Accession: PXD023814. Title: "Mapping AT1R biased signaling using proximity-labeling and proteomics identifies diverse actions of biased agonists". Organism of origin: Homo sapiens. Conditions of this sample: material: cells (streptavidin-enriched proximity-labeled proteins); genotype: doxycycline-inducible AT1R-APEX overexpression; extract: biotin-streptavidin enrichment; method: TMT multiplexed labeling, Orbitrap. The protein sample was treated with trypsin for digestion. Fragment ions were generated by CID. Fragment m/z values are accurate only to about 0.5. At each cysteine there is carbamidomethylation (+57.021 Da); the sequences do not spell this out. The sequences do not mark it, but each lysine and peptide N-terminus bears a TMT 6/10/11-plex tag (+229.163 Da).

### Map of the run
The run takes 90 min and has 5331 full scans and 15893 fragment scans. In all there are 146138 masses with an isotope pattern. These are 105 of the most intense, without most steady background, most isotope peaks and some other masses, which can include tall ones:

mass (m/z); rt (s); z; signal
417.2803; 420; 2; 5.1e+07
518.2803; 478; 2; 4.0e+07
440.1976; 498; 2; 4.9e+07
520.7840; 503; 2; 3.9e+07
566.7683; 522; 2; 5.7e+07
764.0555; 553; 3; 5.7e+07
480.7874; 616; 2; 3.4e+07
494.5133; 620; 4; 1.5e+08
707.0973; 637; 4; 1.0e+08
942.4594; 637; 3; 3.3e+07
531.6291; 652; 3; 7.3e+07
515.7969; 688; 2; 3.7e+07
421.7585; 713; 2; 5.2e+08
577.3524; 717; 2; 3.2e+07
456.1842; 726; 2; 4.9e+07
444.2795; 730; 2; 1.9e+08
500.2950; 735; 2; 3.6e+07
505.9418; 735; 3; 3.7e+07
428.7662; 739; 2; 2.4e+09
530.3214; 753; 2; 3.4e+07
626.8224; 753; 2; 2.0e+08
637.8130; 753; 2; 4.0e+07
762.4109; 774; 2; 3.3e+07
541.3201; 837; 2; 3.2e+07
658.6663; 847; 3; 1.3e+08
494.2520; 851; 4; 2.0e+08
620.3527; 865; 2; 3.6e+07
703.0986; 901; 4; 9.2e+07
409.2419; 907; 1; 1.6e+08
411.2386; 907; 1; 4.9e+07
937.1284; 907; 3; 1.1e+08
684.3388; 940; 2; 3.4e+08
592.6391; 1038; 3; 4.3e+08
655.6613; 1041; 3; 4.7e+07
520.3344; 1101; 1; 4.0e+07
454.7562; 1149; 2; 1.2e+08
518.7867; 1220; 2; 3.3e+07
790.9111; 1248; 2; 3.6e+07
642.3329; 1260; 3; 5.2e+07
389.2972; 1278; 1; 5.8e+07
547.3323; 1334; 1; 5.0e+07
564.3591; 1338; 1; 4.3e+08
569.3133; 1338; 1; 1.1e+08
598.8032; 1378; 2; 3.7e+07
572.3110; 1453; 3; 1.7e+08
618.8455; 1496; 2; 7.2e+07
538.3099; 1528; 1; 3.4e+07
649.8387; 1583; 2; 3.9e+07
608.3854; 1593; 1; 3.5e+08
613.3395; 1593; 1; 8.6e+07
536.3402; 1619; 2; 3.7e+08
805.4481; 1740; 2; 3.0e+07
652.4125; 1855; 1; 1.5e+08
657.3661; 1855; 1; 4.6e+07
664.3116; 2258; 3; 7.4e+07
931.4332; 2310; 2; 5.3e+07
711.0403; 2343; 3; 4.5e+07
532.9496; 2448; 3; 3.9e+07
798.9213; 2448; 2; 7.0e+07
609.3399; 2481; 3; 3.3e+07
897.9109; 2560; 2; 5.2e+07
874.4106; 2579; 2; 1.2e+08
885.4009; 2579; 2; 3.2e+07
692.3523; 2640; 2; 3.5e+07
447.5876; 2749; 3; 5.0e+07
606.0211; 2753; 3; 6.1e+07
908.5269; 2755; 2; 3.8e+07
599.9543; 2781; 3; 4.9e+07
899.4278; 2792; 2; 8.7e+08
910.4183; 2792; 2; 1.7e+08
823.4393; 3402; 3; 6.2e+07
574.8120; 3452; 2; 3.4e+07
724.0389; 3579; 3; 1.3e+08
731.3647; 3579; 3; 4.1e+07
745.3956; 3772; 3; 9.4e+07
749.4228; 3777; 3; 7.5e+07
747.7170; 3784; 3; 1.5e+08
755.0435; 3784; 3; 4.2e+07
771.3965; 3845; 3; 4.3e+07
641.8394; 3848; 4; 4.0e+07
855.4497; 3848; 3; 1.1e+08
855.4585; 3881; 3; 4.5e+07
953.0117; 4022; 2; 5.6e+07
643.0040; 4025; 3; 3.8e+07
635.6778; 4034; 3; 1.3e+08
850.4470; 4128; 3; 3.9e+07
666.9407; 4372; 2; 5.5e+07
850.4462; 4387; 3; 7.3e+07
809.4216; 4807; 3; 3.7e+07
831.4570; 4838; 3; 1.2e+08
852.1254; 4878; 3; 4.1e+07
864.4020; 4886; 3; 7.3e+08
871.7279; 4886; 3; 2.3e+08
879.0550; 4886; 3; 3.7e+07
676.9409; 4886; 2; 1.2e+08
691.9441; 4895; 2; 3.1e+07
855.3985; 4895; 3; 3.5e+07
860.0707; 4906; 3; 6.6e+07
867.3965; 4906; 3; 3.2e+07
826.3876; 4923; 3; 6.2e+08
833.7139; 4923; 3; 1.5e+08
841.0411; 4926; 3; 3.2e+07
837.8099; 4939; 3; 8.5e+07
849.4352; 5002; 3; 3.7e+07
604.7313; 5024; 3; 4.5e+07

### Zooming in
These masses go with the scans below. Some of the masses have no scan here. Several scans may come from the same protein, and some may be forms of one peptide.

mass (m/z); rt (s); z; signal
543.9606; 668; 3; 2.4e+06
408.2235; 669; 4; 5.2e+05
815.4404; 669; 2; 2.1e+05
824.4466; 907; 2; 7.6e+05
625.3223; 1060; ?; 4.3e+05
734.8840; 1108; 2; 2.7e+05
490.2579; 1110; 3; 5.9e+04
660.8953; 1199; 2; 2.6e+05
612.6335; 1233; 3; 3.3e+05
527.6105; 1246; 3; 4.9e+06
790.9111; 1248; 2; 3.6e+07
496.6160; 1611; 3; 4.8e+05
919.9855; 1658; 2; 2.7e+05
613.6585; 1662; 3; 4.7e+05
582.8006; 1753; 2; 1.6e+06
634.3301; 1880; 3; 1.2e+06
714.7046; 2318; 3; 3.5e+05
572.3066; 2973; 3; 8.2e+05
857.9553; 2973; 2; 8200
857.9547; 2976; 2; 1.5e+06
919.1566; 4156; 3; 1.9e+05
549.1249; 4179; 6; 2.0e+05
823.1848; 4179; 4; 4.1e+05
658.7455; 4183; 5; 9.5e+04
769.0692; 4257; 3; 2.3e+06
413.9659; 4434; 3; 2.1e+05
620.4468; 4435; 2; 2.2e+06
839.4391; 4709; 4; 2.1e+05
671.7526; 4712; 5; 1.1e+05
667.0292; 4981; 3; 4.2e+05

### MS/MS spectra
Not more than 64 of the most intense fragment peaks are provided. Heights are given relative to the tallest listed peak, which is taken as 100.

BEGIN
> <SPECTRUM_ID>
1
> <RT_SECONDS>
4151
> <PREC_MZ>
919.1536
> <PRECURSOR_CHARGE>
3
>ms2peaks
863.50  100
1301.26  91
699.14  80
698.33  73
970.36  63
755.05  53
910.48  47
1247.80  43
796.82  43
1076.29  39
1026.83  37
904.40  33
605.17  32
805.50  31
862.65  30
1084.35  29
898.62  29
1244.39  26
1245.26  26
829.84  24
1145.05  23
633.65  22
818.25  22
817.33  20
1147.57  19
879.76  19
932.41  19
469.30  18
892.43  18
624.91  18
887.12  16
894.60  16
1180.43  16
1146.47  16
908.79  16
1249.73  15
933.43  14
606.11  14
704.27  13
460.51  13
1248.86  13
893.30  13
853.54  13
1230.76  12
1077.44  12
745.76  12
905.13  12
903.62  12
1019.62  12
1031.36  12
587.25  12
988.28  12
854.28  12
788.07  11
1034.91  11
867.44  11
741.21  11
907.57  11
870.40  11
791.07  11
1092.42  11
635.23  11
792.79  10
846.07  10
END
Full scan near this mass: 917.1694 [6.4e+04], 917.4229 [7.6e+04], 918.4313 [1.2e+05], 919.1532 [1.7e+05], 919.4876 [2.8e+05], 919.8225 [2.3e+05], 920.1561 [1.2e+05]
Annotated peaks: y5 605.17 | y6 704.27 | y7 817.33 | y8 932.41 | y9 1031.36 | y10 1146.47 | b4 699.14 | b6^2 469.30 | b10^2 698.33 | b11^2 755.05 | b12^2 805.50 | b15^2 970.36 | b16^2 1026.83 | b17^2 1076.29 | b20^2 1244.39 | y5-H2O 587.25 | y13^2 or b11-H2O^2 745.76 | y5 iso1 606.11 | y8 iso1 933.43
Ranked matches:
* LQVEHTVTEEITDVDLVHAQIH (99%)

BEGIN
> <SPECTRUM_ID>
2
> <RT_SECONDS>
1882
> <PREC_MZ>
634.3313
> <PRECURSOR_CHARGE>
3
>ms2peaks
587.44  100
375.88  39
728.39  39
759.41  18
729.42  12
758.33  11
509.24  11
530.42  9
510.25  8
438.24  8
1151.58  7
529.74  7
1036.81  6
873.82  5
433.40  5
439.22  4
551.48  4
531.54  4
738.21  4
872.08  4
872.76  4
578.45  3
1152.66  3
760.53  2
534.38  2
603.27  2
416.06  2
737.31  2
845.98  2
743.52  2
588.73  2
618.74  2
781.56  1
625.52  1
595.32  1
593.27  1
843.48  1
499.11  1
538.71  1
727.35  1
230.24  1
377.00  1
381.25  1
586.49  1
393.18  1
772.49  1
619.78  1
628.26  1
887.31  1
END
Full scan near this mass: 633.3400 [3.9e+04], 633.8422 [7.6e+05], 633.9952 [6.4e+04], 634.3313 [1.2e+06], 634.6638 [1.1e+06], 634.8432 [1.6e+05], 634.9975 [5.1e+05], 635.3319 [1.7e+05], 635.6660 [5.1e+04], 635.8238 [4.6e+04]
Annotated peaks: y1 375.88 | y3 534.38 | y5 728.39 | y6^2 433.40 | b9^2 587.44 | b9-H2O^2 578.45 | y1 iso1 377.00 | y5 iso1 729.42
Ranked matches:
* GEATVSFDDPPSAK plus a sodium ion in place of a proton (+21.982 Da), site not determined (25%)

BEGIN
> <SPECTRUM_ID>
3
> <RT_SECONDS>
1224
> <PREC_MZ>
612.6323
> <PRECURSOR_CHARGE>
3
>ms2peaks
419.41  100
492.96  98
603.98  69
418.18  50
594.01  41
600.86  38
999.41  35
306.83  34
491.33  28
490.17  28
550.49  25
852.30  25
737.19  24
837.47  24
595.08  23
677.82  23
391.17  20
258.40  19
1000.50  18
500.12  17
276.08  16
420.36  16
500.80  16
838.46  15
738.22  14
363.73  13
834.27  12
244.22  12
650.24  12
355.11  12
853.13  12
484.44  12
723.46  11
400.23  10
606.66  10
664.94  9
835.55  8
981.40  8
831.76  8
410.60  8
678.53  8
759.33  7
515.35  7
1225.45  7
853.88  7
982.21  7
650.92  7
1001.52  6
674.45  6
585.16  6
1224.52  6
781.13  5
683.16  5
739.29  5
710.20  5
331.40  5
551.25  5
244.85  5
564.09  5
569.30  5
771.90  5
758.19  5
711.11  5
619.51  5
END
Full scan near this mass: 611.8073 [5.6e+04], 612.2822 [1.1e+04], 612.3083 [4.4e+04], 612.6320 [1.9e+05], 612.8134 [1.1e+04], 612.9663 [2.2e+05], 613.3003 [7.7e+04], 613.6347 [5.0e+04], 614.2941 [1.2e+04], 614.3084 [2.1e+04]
Annotated peaks: y2 276.08 | y3 391.17 | y4 490.17 | y5 650.24 | y6 737.19 | y7 852.30 | y8 999.41 | y8^2 500.12 | y9^2 564.09 | y10 1224.52 | b2 418.18 | b3 515.35 | b4^2 306.83 | b5^2 355.11 | b6 837.47 | b6^2 419.41 | b7^2 492.96 | b8^2 550.49 | b9^2 594.01 | b11^2 723.46 | y7-H2O 834.27 | y8-H2O 981.40 | y8-H2O^2 491.33 | b2-H2O 400.23 | b10-H2O^2 664.94 | b12-H2O^2 771.90 | parent-H2O^3 606.66 | y6 iso1 738.22 | b6 iso1 838.46 | y7 iso1 853.13 | y8 iso1 1000.50
Ranked matches:
* TSPPPQFDSCVDTR (99%)

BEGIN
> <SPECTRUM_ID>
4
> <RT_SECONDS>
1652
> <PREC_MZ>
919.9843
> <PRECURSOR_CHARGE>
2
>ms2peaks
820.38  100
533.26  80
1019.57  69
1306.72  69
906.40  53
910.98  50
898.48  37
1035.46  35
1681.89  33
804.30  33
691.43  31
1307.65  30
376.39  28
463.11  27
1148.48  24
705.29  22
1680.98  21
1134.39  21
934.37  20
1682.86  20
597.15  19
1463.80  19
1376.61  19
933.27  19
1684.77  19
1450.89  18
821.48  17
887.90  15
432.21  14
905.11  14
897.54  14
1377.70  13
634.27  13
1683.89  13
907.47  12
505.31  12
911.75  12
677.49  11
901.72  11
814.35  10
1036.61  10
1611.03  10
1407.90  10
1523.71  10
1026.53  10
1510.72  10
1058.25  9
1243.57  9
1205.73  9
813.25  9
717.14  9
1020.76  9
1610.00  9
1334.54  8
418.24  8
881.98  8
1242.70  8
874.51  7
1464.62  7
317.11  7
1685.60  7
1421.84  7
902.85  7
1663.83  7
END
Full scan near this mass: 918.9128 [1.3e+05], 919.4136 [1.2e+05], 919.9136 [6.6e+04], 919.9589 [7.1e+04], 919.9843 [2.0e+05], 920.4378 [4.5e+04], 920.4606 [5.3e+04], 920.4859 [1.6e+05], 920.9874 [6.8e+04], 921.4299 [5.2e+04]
Annotated peaks: y1 376.39 | y3 691.43 | y4 820.38 | y5 934.37 | y6 1035.46 | y7 1134.39 | y8 1205.73 | y9 1306.72 | y10 1421.84 | b1 317.11 | b2 418.24 | b3 533.26 | b4 634.27 | b5 705.29 | b6 804.30 | b8 1019.57 | b9 1148.48 | b10 1334.54 | b11 1463.80 | y2 or a3 505.31 | parent-H2O^2 910.98 | y4 iso1 821.48 | b8 iso1 1020.76 | y6 iso1 1036.61 | y9 iso1 1307.65 | b11 iso1 1464.62
Ranked matches:
* STDTAVTNEWEK (99%)

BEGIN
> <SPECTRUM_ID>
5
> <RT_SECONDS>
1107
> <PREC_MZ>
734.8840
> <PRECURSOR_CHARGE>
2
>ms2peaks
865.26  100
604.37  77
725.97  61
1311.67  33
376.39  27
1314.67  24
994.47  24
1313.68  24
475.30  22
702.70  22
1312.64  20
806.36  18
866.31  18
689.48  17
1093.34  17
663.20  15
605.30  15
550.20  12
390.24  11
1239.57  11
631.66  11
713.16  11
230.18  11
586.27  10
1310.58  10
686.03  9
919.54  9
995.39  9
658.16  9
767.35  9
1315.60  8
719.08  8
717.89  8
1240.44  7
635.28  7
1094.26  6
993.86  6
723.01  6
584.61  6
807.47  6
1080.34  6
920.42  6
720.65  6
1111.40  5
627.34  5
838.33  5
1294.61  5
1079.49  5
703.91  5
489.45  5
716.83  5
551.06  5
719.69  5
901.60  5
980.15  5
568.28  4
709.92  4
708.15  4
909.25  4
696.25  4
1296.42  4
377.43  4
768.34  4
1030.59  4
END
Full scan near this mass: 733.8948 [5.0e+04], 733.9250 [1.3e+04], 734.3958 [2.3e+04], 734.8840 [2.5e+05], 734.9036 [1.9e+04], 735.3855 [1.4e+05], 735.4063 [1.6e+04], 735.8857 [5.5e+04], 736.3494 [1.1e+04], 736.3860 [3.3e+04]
Annotated peaks: y1 376.39 | y2 475.30 | y3 604.37 | y5 806.36 | y6 919.54 | y7 1079.49 | b1 390.24 | b2 550.20 | b3 663.20 | b5 865.26 | b6 994.47 | b7 1093.34 | y3-H2O 586.27 | y6-H2O 901.60 | a3 635.28 | parent-H2O^2 725.97 | y1 iso1 377.43 | b2 iso1 551.06 | y3 iso1 605.30 | y5 iso1 807.47 | b5 iso1 866.31 | y6 iso1 920.42 | b6 iso1 995.39 | b7 iso1 1094.26
Ranked matches:
* CCLSDEVK (99%)

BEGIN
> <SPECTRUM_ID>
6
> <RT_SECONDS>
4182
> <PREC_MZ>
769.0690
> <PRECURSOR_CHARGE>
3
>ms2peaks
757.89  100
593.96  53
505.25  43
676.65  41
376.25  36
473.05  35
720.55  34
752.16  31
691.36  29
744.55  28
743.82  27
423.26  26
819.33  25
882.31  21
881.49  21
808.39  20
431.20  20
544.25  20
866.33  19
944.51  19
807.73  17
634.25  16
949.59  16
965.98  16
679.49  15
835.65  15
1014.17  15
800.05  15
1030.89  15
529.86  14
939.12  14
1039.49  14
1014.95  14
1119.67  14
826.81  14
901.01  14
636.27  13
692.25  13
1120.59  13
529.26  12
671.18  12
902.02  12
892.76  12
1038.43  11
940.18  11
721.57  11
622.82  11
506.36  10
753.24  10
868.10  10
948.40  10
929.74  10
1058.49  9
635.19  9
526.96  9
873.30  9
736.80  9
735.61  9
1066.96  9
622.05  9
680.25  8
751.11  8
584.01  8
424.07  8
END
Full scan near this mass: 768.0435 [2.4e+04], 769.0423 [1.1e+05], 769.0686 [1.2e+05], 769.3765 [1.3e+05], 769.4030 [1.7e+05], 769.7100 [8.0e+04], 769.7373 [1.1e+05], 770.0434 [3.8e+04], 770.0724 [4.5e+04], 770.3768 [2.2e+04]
Annotated peaks: y1 376.25 | y3 634.25 | y4 691.36 | b9^2 584.01 | b2 or y2 505.25 | y4 iso1 692.25
Ranked matches:
* QM[Oxidation]VPSLPPASECAGEEK at M+1 (30%)

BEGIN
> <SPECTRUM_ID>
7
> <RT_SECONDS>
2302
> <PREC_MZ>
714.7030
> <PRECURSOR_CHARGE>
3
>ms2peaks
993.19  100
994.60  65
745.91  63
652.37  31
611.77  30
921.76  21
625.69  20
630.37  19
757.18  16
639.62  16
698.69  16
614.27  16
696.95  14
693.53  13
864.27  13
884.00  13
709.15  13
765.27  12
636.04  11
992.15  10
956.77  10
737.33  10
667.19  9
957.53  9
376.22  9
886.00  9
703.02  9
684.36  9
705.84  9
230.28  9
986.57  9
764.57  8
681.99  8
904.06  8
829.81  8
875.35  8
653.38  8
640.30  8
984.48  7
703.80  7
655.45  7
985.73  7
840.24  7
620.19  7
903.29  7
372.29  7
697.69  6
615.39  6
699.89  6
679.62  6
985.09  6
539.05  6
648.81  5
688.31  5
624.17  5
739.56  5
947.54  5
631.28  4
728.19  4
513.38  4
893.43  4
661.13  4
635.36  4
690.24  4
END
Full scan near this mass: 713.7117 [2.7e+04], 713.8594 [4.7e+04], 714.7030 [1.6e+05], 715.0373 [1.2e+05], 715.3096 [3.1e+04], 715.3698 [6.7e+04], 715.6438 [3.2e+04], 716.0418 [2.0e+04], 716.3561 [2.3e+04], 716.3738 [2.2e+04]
Annotated peaks: nothing assigned
Ranked matches: unassigned

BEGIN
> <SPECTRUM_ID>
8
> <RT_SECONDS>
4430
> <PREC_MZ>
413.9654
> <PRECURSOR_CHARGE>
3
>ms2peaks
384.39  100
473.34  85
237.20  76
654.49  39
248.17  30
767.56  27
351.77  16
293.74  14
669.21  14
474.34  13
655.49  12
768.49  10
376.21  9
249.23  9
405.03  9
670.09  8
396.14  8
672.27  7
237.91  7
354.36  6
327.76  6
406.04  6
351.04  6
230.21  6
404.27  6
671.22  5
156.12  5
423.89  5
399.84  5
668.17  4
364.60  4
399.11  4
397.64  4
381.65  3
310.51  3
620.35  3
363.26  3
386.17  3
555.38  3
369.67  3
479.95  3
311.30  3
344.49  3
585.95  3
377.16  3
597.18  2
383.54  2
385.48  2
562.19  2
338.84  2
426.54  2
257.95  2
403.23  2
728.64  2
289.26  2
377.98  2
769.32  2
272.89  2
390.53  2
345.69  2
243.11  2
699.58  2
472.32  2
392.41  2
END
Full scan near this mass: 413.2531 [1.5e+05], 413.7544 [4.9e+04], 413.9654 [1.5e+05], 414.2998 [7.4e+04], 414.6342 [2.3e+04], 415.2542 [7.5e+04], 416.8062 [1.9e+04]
Annotated peaks: y1 376.21 | y2 473.34 | y2^2 237.20 | y3^2 293.74 | y5^2 399.84 | b3 555.38 | b4 654.49 | b5 767.56 | b5^2 384.39 | y1 iso1 377.16 | y2 iso1 474.34 | b4 iso1 655.49 | b5 iso1 768.49
Ranked matches:
* VLLVLPK (90%)

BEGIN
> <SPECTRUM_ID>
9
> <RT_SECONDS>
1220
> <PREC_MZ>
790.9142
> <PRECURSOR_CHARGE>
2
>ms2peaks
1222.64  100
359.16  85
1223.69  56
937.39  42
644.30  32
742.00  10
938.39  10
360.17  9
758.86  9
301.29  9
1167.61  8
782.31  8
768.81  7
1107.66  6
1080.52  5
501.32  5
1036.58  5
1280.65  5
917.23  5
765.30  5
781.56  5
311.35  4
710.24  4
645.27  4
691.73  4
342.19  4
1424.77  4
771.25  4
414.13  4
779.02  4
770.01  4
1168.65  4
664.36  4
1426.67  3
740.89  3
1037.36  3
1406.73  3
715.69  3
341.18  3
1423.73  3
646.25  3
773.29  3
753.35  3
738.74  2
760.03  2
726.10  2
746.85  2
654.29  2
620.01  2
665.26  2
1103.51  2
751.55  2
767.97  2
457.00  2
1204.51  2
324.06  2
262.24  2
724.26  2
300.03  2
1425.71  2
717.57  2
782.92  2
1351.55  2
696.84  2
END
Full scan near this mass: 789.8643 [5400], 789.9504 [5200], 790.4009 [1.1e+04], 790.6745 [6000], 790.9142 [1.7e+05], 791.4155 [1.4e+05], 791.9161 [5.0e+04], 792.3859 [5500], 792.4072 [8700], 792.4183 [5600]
Annotated peaks: y2 262.24 | y3 359.16 | y6 644.30 | y10 1080.52 | y11 1167.61 | y12 1280.65 | b1 301.29 | b2 414.13 | b3 501.32 | b4 664.36 | b5 765.30 | b7 937.39 | b8 1036.58 | b9 1107.66 | b10 1222.64 | b12 1406.73 | y3-H2O 341.18 | y3-NH3 342.19 | y3 iso1 360.17 | y6 iso1 645.27 | b7 iso1 938.39 | y11 iso1 1168.65 | b10 iso1 1223.69
Ranked matches:
* AISYTGDVADPSR (99%)

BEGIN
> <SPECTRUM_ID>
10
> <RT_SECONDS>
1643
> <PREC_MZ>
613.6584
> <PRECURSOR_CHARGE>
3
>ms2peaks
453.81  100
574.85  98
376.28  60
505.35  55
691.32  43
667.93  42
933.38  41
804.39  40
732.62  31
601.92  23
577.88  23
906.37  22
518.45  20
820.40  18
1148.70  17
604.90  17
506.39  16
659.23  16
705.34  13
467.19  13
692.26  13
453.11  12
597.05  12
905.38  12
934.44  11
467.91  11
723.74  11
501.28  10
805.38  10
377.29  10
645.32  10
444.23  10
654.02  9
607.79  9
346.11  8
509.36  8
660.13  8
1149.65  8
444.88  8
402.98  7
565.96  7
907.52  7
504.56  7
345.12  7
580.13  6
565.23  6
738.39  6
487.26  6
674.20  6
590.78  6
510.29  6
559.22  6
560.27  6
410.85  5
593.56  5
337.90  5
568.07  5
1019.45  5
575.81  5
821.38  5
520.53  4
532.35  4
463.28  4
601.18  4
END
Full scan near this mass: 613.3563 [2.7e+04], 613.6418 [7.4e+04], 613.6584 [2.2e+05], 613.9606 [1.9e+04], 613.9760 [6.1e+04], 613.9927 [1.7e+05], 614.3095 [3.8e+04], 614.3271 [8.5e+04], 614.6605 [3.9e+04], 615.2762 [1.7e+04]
The same neutral mass as scan 4, at another charge and at about the same time. The peaks in common include scan 4's b5, b6, b8, y1, y3, y4 and y5.
Annotated peaks: y1 376.28 | y2 505.35 | y3 691.32 | y4 820.40 | y4^2 410.85 | y5 934.44 | y5^2 467.91 | y6^2 518.45 | y9^2 654.02 | b5 705.34 | b6 804.39 | b7 905.38 | b7^2 453.11 | b8 1019.45 | b9^2 574.85 | b10^2 667.93 | b11^2 732.62 | y2-H2O 487.26 | y6-H2O^2 509.36 | b7-H2O^2 444.23 | b8-H2O^2 501.28 | parent-H2O^3 607.79 | y1 iso1 377.29 | y2 iso1 506.39 | y3 iso1 692.26 | b6 iso1 805.38 | y4 iso1 821.38
Ranked matches:
* STDTAVTNEWEK (99%)

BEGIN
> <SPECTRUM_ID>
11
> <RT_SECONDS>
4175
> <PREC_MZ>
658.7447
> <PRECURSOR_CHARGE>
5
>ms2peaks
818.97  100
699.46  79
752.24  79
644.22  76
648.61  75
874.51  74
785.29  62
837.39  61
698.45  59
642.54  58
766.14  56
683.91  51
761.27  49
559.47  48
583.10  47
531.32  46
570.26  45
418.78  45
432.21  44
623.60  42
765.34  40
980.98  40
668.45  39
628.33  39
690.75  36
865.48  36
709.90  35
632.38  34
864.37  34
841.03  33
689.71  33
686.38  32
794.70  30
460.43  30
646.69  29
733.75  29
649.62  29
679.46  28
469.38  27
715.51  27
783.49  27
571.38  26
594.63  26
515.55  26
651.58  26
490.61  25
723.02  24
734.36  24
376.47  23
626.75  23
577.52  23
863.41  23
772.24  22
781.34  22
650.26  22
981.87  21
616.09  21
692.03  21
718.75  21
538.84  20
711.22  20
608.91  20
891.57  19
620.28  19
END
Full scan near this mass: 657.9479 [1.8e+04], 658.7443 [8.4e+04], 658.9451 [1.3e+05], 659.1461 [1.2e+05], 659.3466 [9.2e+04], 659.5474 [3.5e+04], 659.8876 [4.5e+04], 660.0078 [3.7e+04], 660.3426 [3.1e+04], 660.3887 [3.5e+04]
Relative to scan 1, the neutral mass is about 534.25 Da heavier. The peaks in common include scan 1's b4, b6^2 and b10^2.
Annotated peaks: y4 432.21 | y5 531.32 | y6 668.45 | y7 781.34 | y13^2 734.36 | y14^2 783.49 | y15^2 841.03 | y20^3 752.24 | y21^3 785.29 | y22^3 818.97 | b3 570.26 | b4 699.46 | b5^2 418.78 | b6^2 469.38 | b10^2 698.45 | b13^2 863.41 | b15^2 980.98 | y16^2 or y8-H2O 891.57
Ranked matches:
* LQVEHTVTEEITDVDLVHAQIHVAEGR with a sodium ion in place of a proton (+21.982 Da); the site is not settled (90%)

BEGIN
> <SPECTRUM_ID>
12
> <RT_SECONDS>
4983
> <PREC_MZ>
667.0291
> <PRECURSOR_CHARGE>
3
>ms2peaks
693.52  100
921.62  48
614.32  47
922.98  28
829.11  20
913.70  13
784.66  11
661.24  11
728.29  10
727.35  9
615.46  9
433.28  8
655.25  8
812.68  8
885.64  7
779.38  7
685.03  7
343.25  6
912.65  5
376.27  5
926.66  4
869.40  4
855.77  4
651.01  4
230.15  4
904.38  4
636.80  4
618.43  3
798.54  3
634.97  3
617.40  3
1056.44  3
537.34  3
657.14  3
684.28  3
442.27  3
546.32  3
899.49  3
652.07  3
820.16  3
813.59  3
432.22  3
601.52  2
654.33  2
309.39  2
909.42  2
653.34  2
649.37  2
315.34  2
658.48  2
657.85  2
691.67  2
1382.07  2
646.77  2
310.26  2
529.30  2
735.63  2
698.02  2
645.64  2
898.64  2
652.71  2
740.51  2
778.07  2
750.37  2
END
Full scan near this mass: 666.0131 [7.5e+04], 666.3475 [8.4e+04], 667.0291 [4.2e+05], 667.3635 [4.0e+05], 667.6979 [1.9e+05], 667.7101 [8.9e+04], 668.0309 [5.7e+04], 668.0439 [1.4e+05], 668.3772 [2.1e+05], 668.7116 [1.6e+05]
Annotated peaks: nothing assigned
Ranked matches: unknown

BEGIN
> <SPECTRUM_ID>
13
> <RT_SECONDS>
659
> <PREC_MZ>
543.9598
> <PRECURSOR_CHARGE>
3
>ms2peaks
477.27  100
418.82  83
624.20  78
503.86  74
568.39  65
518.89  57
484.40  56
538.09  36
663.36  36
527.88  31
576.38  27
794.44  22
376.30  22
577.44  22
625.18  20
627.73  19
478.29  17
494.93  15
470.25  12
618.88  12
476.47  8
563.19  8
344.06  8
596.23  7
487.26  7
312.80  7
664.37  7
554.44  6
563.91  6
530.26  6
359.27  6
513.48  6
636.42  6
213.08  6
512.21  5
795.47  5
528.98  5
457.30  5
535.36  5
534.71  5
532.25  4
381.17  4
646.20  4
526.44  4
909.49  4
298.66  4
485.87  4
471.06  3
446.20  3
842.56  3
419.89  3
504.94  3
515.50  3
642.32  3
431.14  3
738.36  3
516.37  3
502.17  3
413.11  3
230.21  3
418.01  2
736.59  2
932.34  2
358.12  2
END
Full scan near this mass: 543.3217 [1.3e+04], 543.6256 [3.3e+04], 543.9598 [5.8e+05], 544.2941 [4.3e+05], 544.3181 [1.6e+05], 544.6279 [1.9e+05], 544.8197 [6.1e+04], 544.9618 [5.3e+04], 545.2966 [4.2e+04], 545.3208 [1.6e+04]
Annotated peaks: y1 376.30 | y2 477.27 | y3 576.38 | y4 663.36 | y5 794.44 | y6 909.49 | y7^2 503.86 | y9^2 636.42 | b2 487.26 | b3 624.20 | b5^2 418.82 | b6^2 484.40 | b7^2 527.88 | y7-H2O^2 494.93 | b2-NH3 470.25 | b7-H2O^2 518.89 | b8-H2O^2 568.39 | b9-H2O^2 618.88 | parent-H2O^3 538.09 | b2-NH3 iso1 471.06 | y2 iso1 478.29 | b3 iso1 625.18 | y4 iso1 664.37 | y5 iso1 795.47
Ranked matches:
* EQHPDMSVTK (99%)

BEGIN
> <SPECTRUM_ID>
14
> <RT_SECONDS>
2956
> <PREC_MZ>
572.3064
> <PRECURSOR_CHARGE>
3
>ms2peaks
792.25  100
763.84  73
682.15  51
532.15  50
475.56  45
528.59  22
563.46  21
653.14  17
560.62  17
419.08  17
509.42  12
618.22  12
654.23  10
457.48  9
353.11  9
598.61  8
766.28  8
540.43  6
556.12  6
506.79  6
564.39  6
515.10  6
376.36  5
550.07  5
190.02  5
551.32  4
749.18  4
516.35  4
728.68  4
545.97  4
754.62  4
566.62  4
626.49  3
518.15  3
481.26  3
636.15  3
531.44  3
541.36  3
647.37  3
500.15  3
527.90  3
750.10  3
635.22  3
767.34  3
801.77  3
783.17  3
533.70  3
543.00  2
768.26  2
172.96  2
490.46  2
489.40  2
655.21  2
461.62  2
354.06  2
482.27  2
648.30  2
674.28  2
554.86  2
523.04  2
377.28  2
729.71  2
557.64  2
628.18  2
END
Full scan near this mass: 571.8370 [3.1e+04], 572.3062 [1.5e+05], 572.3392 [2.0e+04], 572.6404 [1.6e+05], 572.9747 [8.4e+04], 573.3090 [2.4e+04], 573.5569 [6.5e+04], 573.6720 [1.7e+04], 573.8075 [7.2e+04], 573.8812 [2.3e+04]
Annotated peaks: y2 190.02 | y3 353.11 | y4 481.26 | y6 653.14 | y7 766.28 | b5^2 419.08 | b6^2 475.56 | b7^2 532.15 | b8^2 560.62 | b9^2 618.22 | b10^2 682.15 | b11^2 763.84 | b12^2 792.25 | y3 iso1 354.06 | y6 iso1 654.23 | y7 iso1 767.34
Ranked matches:
* HIEVQILGDQYGN (99%)

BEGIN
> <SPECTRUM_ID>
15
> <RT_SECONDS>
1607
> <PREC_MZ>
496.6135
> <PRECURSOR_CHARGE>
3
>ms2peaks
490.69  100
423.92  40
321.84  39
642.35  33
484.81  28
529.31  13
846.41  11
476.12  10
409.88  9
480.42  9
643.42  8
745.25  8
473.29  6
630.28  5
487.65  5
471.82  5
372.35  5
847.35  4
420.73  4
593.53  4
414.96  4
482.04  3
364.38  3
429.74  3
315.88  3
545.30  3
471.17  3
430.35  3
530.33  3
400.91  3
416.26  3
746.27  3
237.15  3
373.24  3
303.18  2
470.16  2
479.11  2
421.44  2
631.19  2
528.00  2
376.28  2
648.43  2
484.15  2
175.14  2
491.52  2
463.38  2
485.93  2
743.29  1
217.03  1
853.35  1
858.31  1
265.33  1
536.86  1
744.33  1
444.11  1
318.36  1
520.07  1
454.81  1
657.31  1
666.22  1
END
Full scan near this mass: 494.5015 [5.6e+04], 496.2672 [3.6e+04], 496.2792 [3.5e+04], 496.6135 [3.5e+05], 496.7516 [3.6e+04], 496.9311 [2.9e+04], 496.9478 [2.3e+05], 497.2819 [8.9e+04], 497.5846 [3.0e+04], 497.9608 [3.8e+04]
Annotated peaks: y2 303.18 | y3 416.26 | y4 545.30 | y5 642.35 | y5^2 321.84 | y6^2 372.35 | y7^2 429.74 | y8^2 480.42 | b3 529.31 | b4 630.28 | b5 745.25 | b6 846.41 | b6^2 423.92 | parent-H2O^3 490.69 | b3 iso1 530.33 | b4 iso1 631.19 | y5 iso1 643.42 | b5 iso1 746.27 | b6 iso1 847.35
Ranked matches:
* SIVTDTPELQR (99%)

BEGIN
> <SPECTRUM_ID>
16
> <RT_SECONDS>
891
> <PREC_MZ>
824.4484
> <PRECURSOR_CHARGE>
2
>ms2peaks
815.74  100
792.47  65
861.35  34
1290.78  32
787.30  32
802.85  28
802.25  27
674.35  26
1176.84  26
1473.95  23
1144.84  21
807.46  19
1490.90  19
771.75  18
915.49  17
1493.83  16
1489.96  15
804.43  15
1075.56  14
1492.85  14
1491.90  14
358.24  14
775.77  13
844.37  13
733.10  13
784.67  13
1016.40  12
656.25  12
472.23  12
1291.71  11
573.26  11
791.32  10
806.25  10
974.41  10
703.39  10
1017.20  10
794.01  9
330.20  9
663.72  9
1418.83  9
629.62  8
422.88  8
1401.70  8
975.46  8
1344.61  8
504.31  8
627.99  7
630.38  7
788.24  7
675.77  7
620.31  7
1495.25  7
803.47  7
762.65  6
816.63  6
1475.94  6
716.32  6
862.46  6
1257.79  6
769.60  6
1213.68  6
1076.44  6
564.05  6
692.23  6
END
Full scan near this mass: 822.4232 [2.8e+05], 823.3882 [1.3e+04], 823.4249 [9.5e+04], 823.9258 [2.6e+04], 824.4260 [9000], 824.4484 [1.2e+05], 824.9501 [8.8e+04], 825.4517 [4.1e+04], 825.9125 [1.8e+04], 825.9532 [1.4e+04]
Annotated peaks: y4 504.31 | y7 804.43 | y8 861.35 | y9 974.41 | y10 1075.56 | y11 1176.84 | y12 1290.78 | b1 358.24 | b2 472.23 | b3 573.26 | b4 674.35 | b5 787.30 | b6 844.37 | b7 915.49 | b8 1016.40 | b9 1144.84 | b10 1257.79 | b11 1344.61 | b12 1473.95 | y6-NH3 716.32 | b4-H2O 656.25 | b5-H2O 769.60 | a1 330.20 | parent-H2O^2 815.74 | b5 iso1 788.24 | y8 iso1 862.46 | y9 iso1 975.46 | y10 iso1 1076.44 | y12 iso1 1291.71
Ranked matches:
* QNTTLGATQLSER (99%)

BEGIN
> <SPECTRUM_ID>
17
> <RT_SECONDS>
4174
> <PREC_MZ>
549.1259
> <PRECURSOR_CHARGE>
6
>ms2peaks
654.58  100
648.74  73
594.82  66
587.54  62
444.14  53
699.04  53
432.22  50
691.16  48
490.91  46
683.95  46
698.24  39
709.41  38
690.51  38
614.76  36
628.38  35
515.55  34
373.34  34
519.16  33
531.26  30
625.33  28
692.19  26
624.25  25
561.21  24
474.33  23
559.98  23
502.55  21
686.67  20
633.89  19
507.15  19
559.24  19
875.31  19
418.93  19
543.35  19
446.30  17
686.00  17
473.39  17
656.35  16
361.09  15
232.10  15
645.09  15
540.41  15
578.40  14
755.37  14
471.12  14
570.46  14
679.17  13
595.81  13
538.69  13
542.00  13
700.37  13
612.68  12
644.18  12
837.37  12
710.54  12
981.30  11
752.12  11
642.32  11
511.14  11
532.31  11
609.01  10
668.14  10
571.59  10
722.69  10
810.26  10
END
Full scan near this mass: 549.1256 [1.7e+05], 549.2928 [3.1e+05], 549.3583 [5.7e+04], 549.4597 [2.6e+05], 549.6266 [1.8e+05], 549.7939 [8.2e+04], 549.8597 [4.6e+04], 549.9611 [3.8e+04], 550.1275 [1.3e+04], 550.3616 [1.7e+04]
Same neutral mass as scan 11, at another charge and at about the same time. A modification may sit on another residue here, which would move the fragments between the two sites. Shared peaks include scan 11's b3, b5^2, b15^2, y4, y5 and y6.
Annotated peaks: y2 232.10 | y3 361.09 | y4 432.22 | y5 531.26 | y6 668.14 | y9^2 490.91 | y11^2 609.01 | y14^3 515.55 | y15^3 561.21 | y16^3 594.82 | b2 471.12 | b3 570.46 | b5^2 418.93 | b7^2 519.16 | b9^2 633.89 | b15^2 981.30 | y5 iso1 532.31
Ranked matches:
* LQVEHTVTEEITDVDLVHAQIHVAEGR, carrying a sodium ion in place of a proton (+21.982 Da) at an undetermined site (90%)

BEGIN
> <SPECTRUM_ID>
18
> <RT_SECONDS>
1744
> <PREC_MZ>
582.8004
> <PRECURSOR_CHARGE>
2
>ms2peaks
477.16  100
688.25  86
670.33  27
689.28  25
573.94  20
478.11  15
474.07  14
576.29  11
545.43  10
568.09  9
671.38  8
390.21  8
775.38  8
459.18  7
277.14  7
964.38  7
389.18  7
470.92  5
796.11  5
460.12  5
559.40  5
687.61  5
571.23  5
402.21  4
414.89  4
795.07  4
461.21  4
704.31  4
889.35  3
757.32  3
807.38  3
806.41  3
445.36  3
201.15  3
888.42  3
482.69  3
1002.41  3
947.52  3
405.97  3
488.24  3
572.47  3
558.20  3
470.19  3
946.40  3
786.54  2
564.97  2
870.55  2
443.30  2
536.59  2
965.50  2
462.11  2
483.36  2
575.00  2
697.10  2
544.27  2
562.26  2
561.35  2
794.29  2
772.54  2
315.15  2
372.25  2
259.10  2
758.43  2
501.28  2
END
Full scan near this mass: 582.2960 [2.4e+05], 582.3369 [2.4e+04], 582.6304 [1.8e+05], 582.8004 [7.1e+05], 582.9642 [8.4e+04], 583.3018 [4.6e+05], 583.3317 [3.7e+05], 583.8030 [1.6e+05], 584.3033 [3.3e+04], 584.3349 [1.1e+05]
Annotated peaks: nothing assigned
Ranked matches: unknown

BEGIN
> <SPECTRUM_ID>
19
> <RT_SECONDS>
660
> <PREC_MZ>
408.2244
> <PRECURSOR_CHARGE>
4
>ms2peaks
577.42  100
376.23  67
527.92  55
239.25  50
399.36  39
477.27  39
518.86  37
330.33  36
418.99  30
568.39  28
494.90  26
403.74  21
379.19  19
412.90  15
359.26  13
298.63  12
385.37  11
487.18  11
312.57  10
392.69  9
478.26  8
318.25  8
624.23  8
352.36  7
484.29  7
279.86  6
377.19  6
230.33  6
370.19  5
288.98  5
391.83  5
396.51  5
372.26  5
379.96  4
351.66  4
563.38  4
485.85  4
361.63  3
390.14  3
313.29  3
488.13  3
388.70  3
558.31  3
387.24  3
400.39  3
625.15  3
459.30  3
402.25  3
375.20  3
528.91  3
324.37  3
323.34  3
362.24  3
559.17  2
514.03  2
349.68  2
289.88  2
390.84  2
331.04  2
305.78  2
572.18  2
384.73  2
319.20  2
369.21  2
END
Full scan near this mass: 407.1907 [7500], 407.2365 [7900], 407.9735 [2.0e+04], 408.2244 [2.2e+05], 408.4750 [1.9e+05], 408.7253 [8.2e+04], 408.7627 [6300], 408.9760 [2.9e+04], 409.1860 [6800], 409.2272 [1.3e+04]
The same neutral mass as scan 13, in a different charge state and at about the same time. The peaks in common include scan 13's b2, b3, b7^2, y1 and y2.
Annotated peaks: y1 376.23 | y2 477.27 | y2^2 239.25 | b1 359.26 | b2 487.18 | b3 624.23 | b3^2 312.57 | b7^2 527.92 | b8^2 577.42 | y7-H2O^2 494.90 | b7-H2O^2 518.86 | b8-H2O^2 568.39 | parent-H2O^4 403.74 | y1 iso1 377.19 | y2 iso1 478.26 | b2 iso1 488.13 | b3 iso1 625.15
Ranked matches:
* EQHPDMSVTK (99%)

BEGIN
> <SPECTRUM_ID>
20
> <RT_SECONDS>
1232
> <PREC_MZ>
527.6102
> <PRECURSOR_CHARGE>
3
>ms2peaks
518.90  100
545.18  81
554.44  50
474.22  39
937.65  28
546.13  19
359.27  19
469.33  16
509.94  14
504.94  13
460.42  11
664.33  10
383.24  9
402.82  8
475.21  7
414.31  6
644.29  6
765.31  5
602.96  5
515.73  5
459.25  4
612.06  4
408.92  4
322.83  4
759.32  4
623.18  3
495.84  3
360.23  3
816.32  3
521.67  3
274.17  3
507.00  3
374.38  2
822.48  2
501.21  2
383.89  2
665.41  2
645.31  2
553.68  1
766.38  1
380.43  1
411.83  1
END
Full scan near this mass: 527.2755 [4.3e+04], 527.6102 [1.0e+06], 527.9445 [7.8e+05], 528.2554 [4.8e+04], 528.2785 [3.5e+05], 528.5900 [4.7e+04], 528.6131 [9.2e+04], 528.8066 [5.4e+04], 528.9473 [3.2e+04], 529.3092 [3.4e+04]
Same neutral mass as scan 9, in a different charge state and at about the same time. The peaks in common include scan 9's b2, b3, b4, b5, y3 and y6.
Annotated peaks: y3 359.27 | y4 474.22 | y5 545.18 | y6 644.29 | y6^2 322.83 | y7 759.32 | y8 816.32 | y8^2 408.92 | y9^2 459.25 | b2 414.31 | b3 501.21 | b4 664.33 | b5 765.31 | b5^2 383.24 | b6 822.48 | b7^2 469.33 | b8^2 518.90 | b9^2 554.44 | b6-H2O^2 402.82 | b7-H2O^2 460.42 | b8-H2O^2 509.94 | b10-H2O^2 602.96 | y3 iso1 360.23 | y4 iso1 475.21 | y5 iso1 546.13 | y6 iso1 645.31 | b4 iso1 665.41 | b5 iso1 766.38
Ranked matches:
* AISYTGDVADPSR (99%)

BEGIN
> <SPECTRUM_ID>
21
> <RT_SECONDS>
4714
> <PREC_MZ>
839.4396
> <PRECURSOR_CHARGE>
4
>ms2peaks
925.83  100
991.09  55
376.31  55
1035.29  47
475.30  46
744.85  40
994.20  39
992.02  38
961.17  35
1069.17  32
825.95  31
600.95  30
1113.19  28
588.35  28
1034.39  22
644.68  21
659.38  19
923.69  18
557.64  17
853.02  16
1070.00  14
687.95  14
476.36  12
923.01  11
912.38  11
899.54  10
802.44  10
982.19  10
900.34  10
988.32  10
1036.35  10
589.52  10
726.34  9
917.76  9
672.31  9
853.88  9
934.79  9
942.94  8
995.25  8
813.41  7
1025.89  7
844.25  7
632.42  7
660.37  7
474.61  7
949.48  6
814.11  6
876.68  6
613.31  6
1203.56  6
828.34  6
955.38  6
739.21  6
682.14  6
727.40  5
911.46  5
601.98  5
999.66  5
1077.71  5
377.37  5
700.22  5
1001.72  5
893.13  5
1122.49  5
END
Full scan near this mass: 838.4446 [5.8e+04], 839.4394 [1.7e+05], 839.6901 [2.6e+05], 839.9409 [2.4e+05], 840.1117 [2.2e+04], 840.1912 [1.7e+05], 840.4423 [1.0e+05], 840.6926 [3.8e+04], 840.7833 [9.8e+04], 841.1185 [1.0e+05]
Annotated peaks: y1 376.31 | y2 475.30 | y3 588.35 | y4 659.38 | y9^2 600.95 | y11^2 687.95 | y12^2 744.85 | y13^2 825.95 | y14^2 876.68 | b10 1203.56 | b14^2 802.44 | b15^2 853.02 | b16^2 934.79 | b17^2 991.09 | b18^2 1034.39 | b4-H2O 613.31 | b6-NH3 828.34 | b8-H2O 955.38 | b17-H2O^2 982.19 | b19-H2O^2 1069.17 | y1 iso1 377.37 | y2 iso1 476.36 | y3 iso1 589.52 | y4 iso1 660.37
Ranked matches:
* TNDAVDGATESAELTYISSSPDEIALVK (90%)

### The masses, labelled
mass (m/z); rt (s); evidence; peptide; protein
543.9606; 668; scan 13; EQHPDMSVTK; EPB41L3 (or a close relative)
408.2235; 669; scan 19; EQHPDMSVTK; EPB41L3 (or a close relative)
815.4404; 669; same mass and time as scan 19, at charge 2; EQHPDMSVTK; EPB41L3 (or a close relative)
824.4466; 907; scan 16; QNTTLGATQLSER; PI4KA
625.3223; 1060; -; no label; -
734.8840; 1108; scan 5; CCLSDEVK; GNA11
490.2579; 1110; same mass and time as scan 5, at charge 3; CCLSDEVK; GNA11
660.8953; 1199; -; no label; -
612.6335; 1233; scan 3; TSPPPQFDSCVDTR; ZC3HAV1
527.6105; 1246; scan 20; AISYTGDVADPSR; PC
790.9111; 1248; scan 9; AISYTGDVADPSR; PC
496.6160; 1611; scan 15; SIVTDTPELQR; NEBL
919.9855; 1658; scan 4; STDTAVTNEWEK; EPB41L3
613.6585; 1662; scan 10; STDTAVTNEWEK; EPB41L3
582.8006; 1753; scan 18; no label; -
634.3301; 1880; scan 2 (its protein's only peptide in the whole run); GEATVSFDDPPSAK with a sodium ion in place of a proton (+21.982 Da) (unlocalised) (only a guess); TAF15 (or a close relative), if the peptide is right (rests on one peptide)
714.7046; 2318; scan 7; no label; -
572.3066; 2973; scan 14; HIEVQILGDQYGN; PC
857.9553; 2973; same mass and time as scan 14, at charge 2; HIEVQILGDQYGN; PC
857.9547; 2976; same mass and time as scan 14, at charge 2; HIEVQILGDQYGN; PC
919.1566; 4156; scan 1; LQVEHTVTEEITDVDLVHAQIH; PC
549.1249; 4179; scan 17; LQVEHTVTEEITDVDLVHAQIHVAEGR plus a sodium ion in place of a proton (+21.982 Da), site not determined; PC
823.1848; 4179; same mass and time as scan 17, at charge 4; LQVEHTVTEEITDVDLVHAQIHVAEGR with a sodium ion in place of a proton (+21.982 Da) (unlocalised); PC
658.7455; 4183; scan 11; LQVEHTVTEEITDVDLVHAQIHVAEGR, carrying a sodium ion in place of a proton (+21.982 Da) at an undetermined site; PC
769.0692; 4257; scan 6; QM[Oxidation]VPSLPPASECAGEEK at M+1 (only a guess); ATP11C, if the peptide is right
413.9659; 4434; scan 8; VLLVLPK; SRGAP2
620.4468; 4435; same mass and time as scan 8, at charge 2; VLLVLPK; SRGAP2
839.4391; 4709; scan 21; TNDAVDGATESAELTYISSSPDEIALVK; ATP11C
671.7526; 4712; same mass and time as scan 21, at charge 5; TNDAVDGATESAELTYISSSPDEIALVK; ATP11C
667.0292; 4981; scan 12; no label; -

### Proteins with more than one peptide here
- Scans 1, 9, 11, 14, 17 and 20: 4 peptides of Pyruvate carboxylase, mitochondrial (PC, P11498). These scans cover residues 244-256, 329-355 and 703-715 of its 1178 residues.
- Scans 4, 10, 13 and 19: 2 peptides of Band 4.1-like protein 3 (EPB41L3, Q9Y2J2). These scans cover residues 746-757 and 1062-1071 of its 1087 residues. 1 of the peptides could also come from a close relative.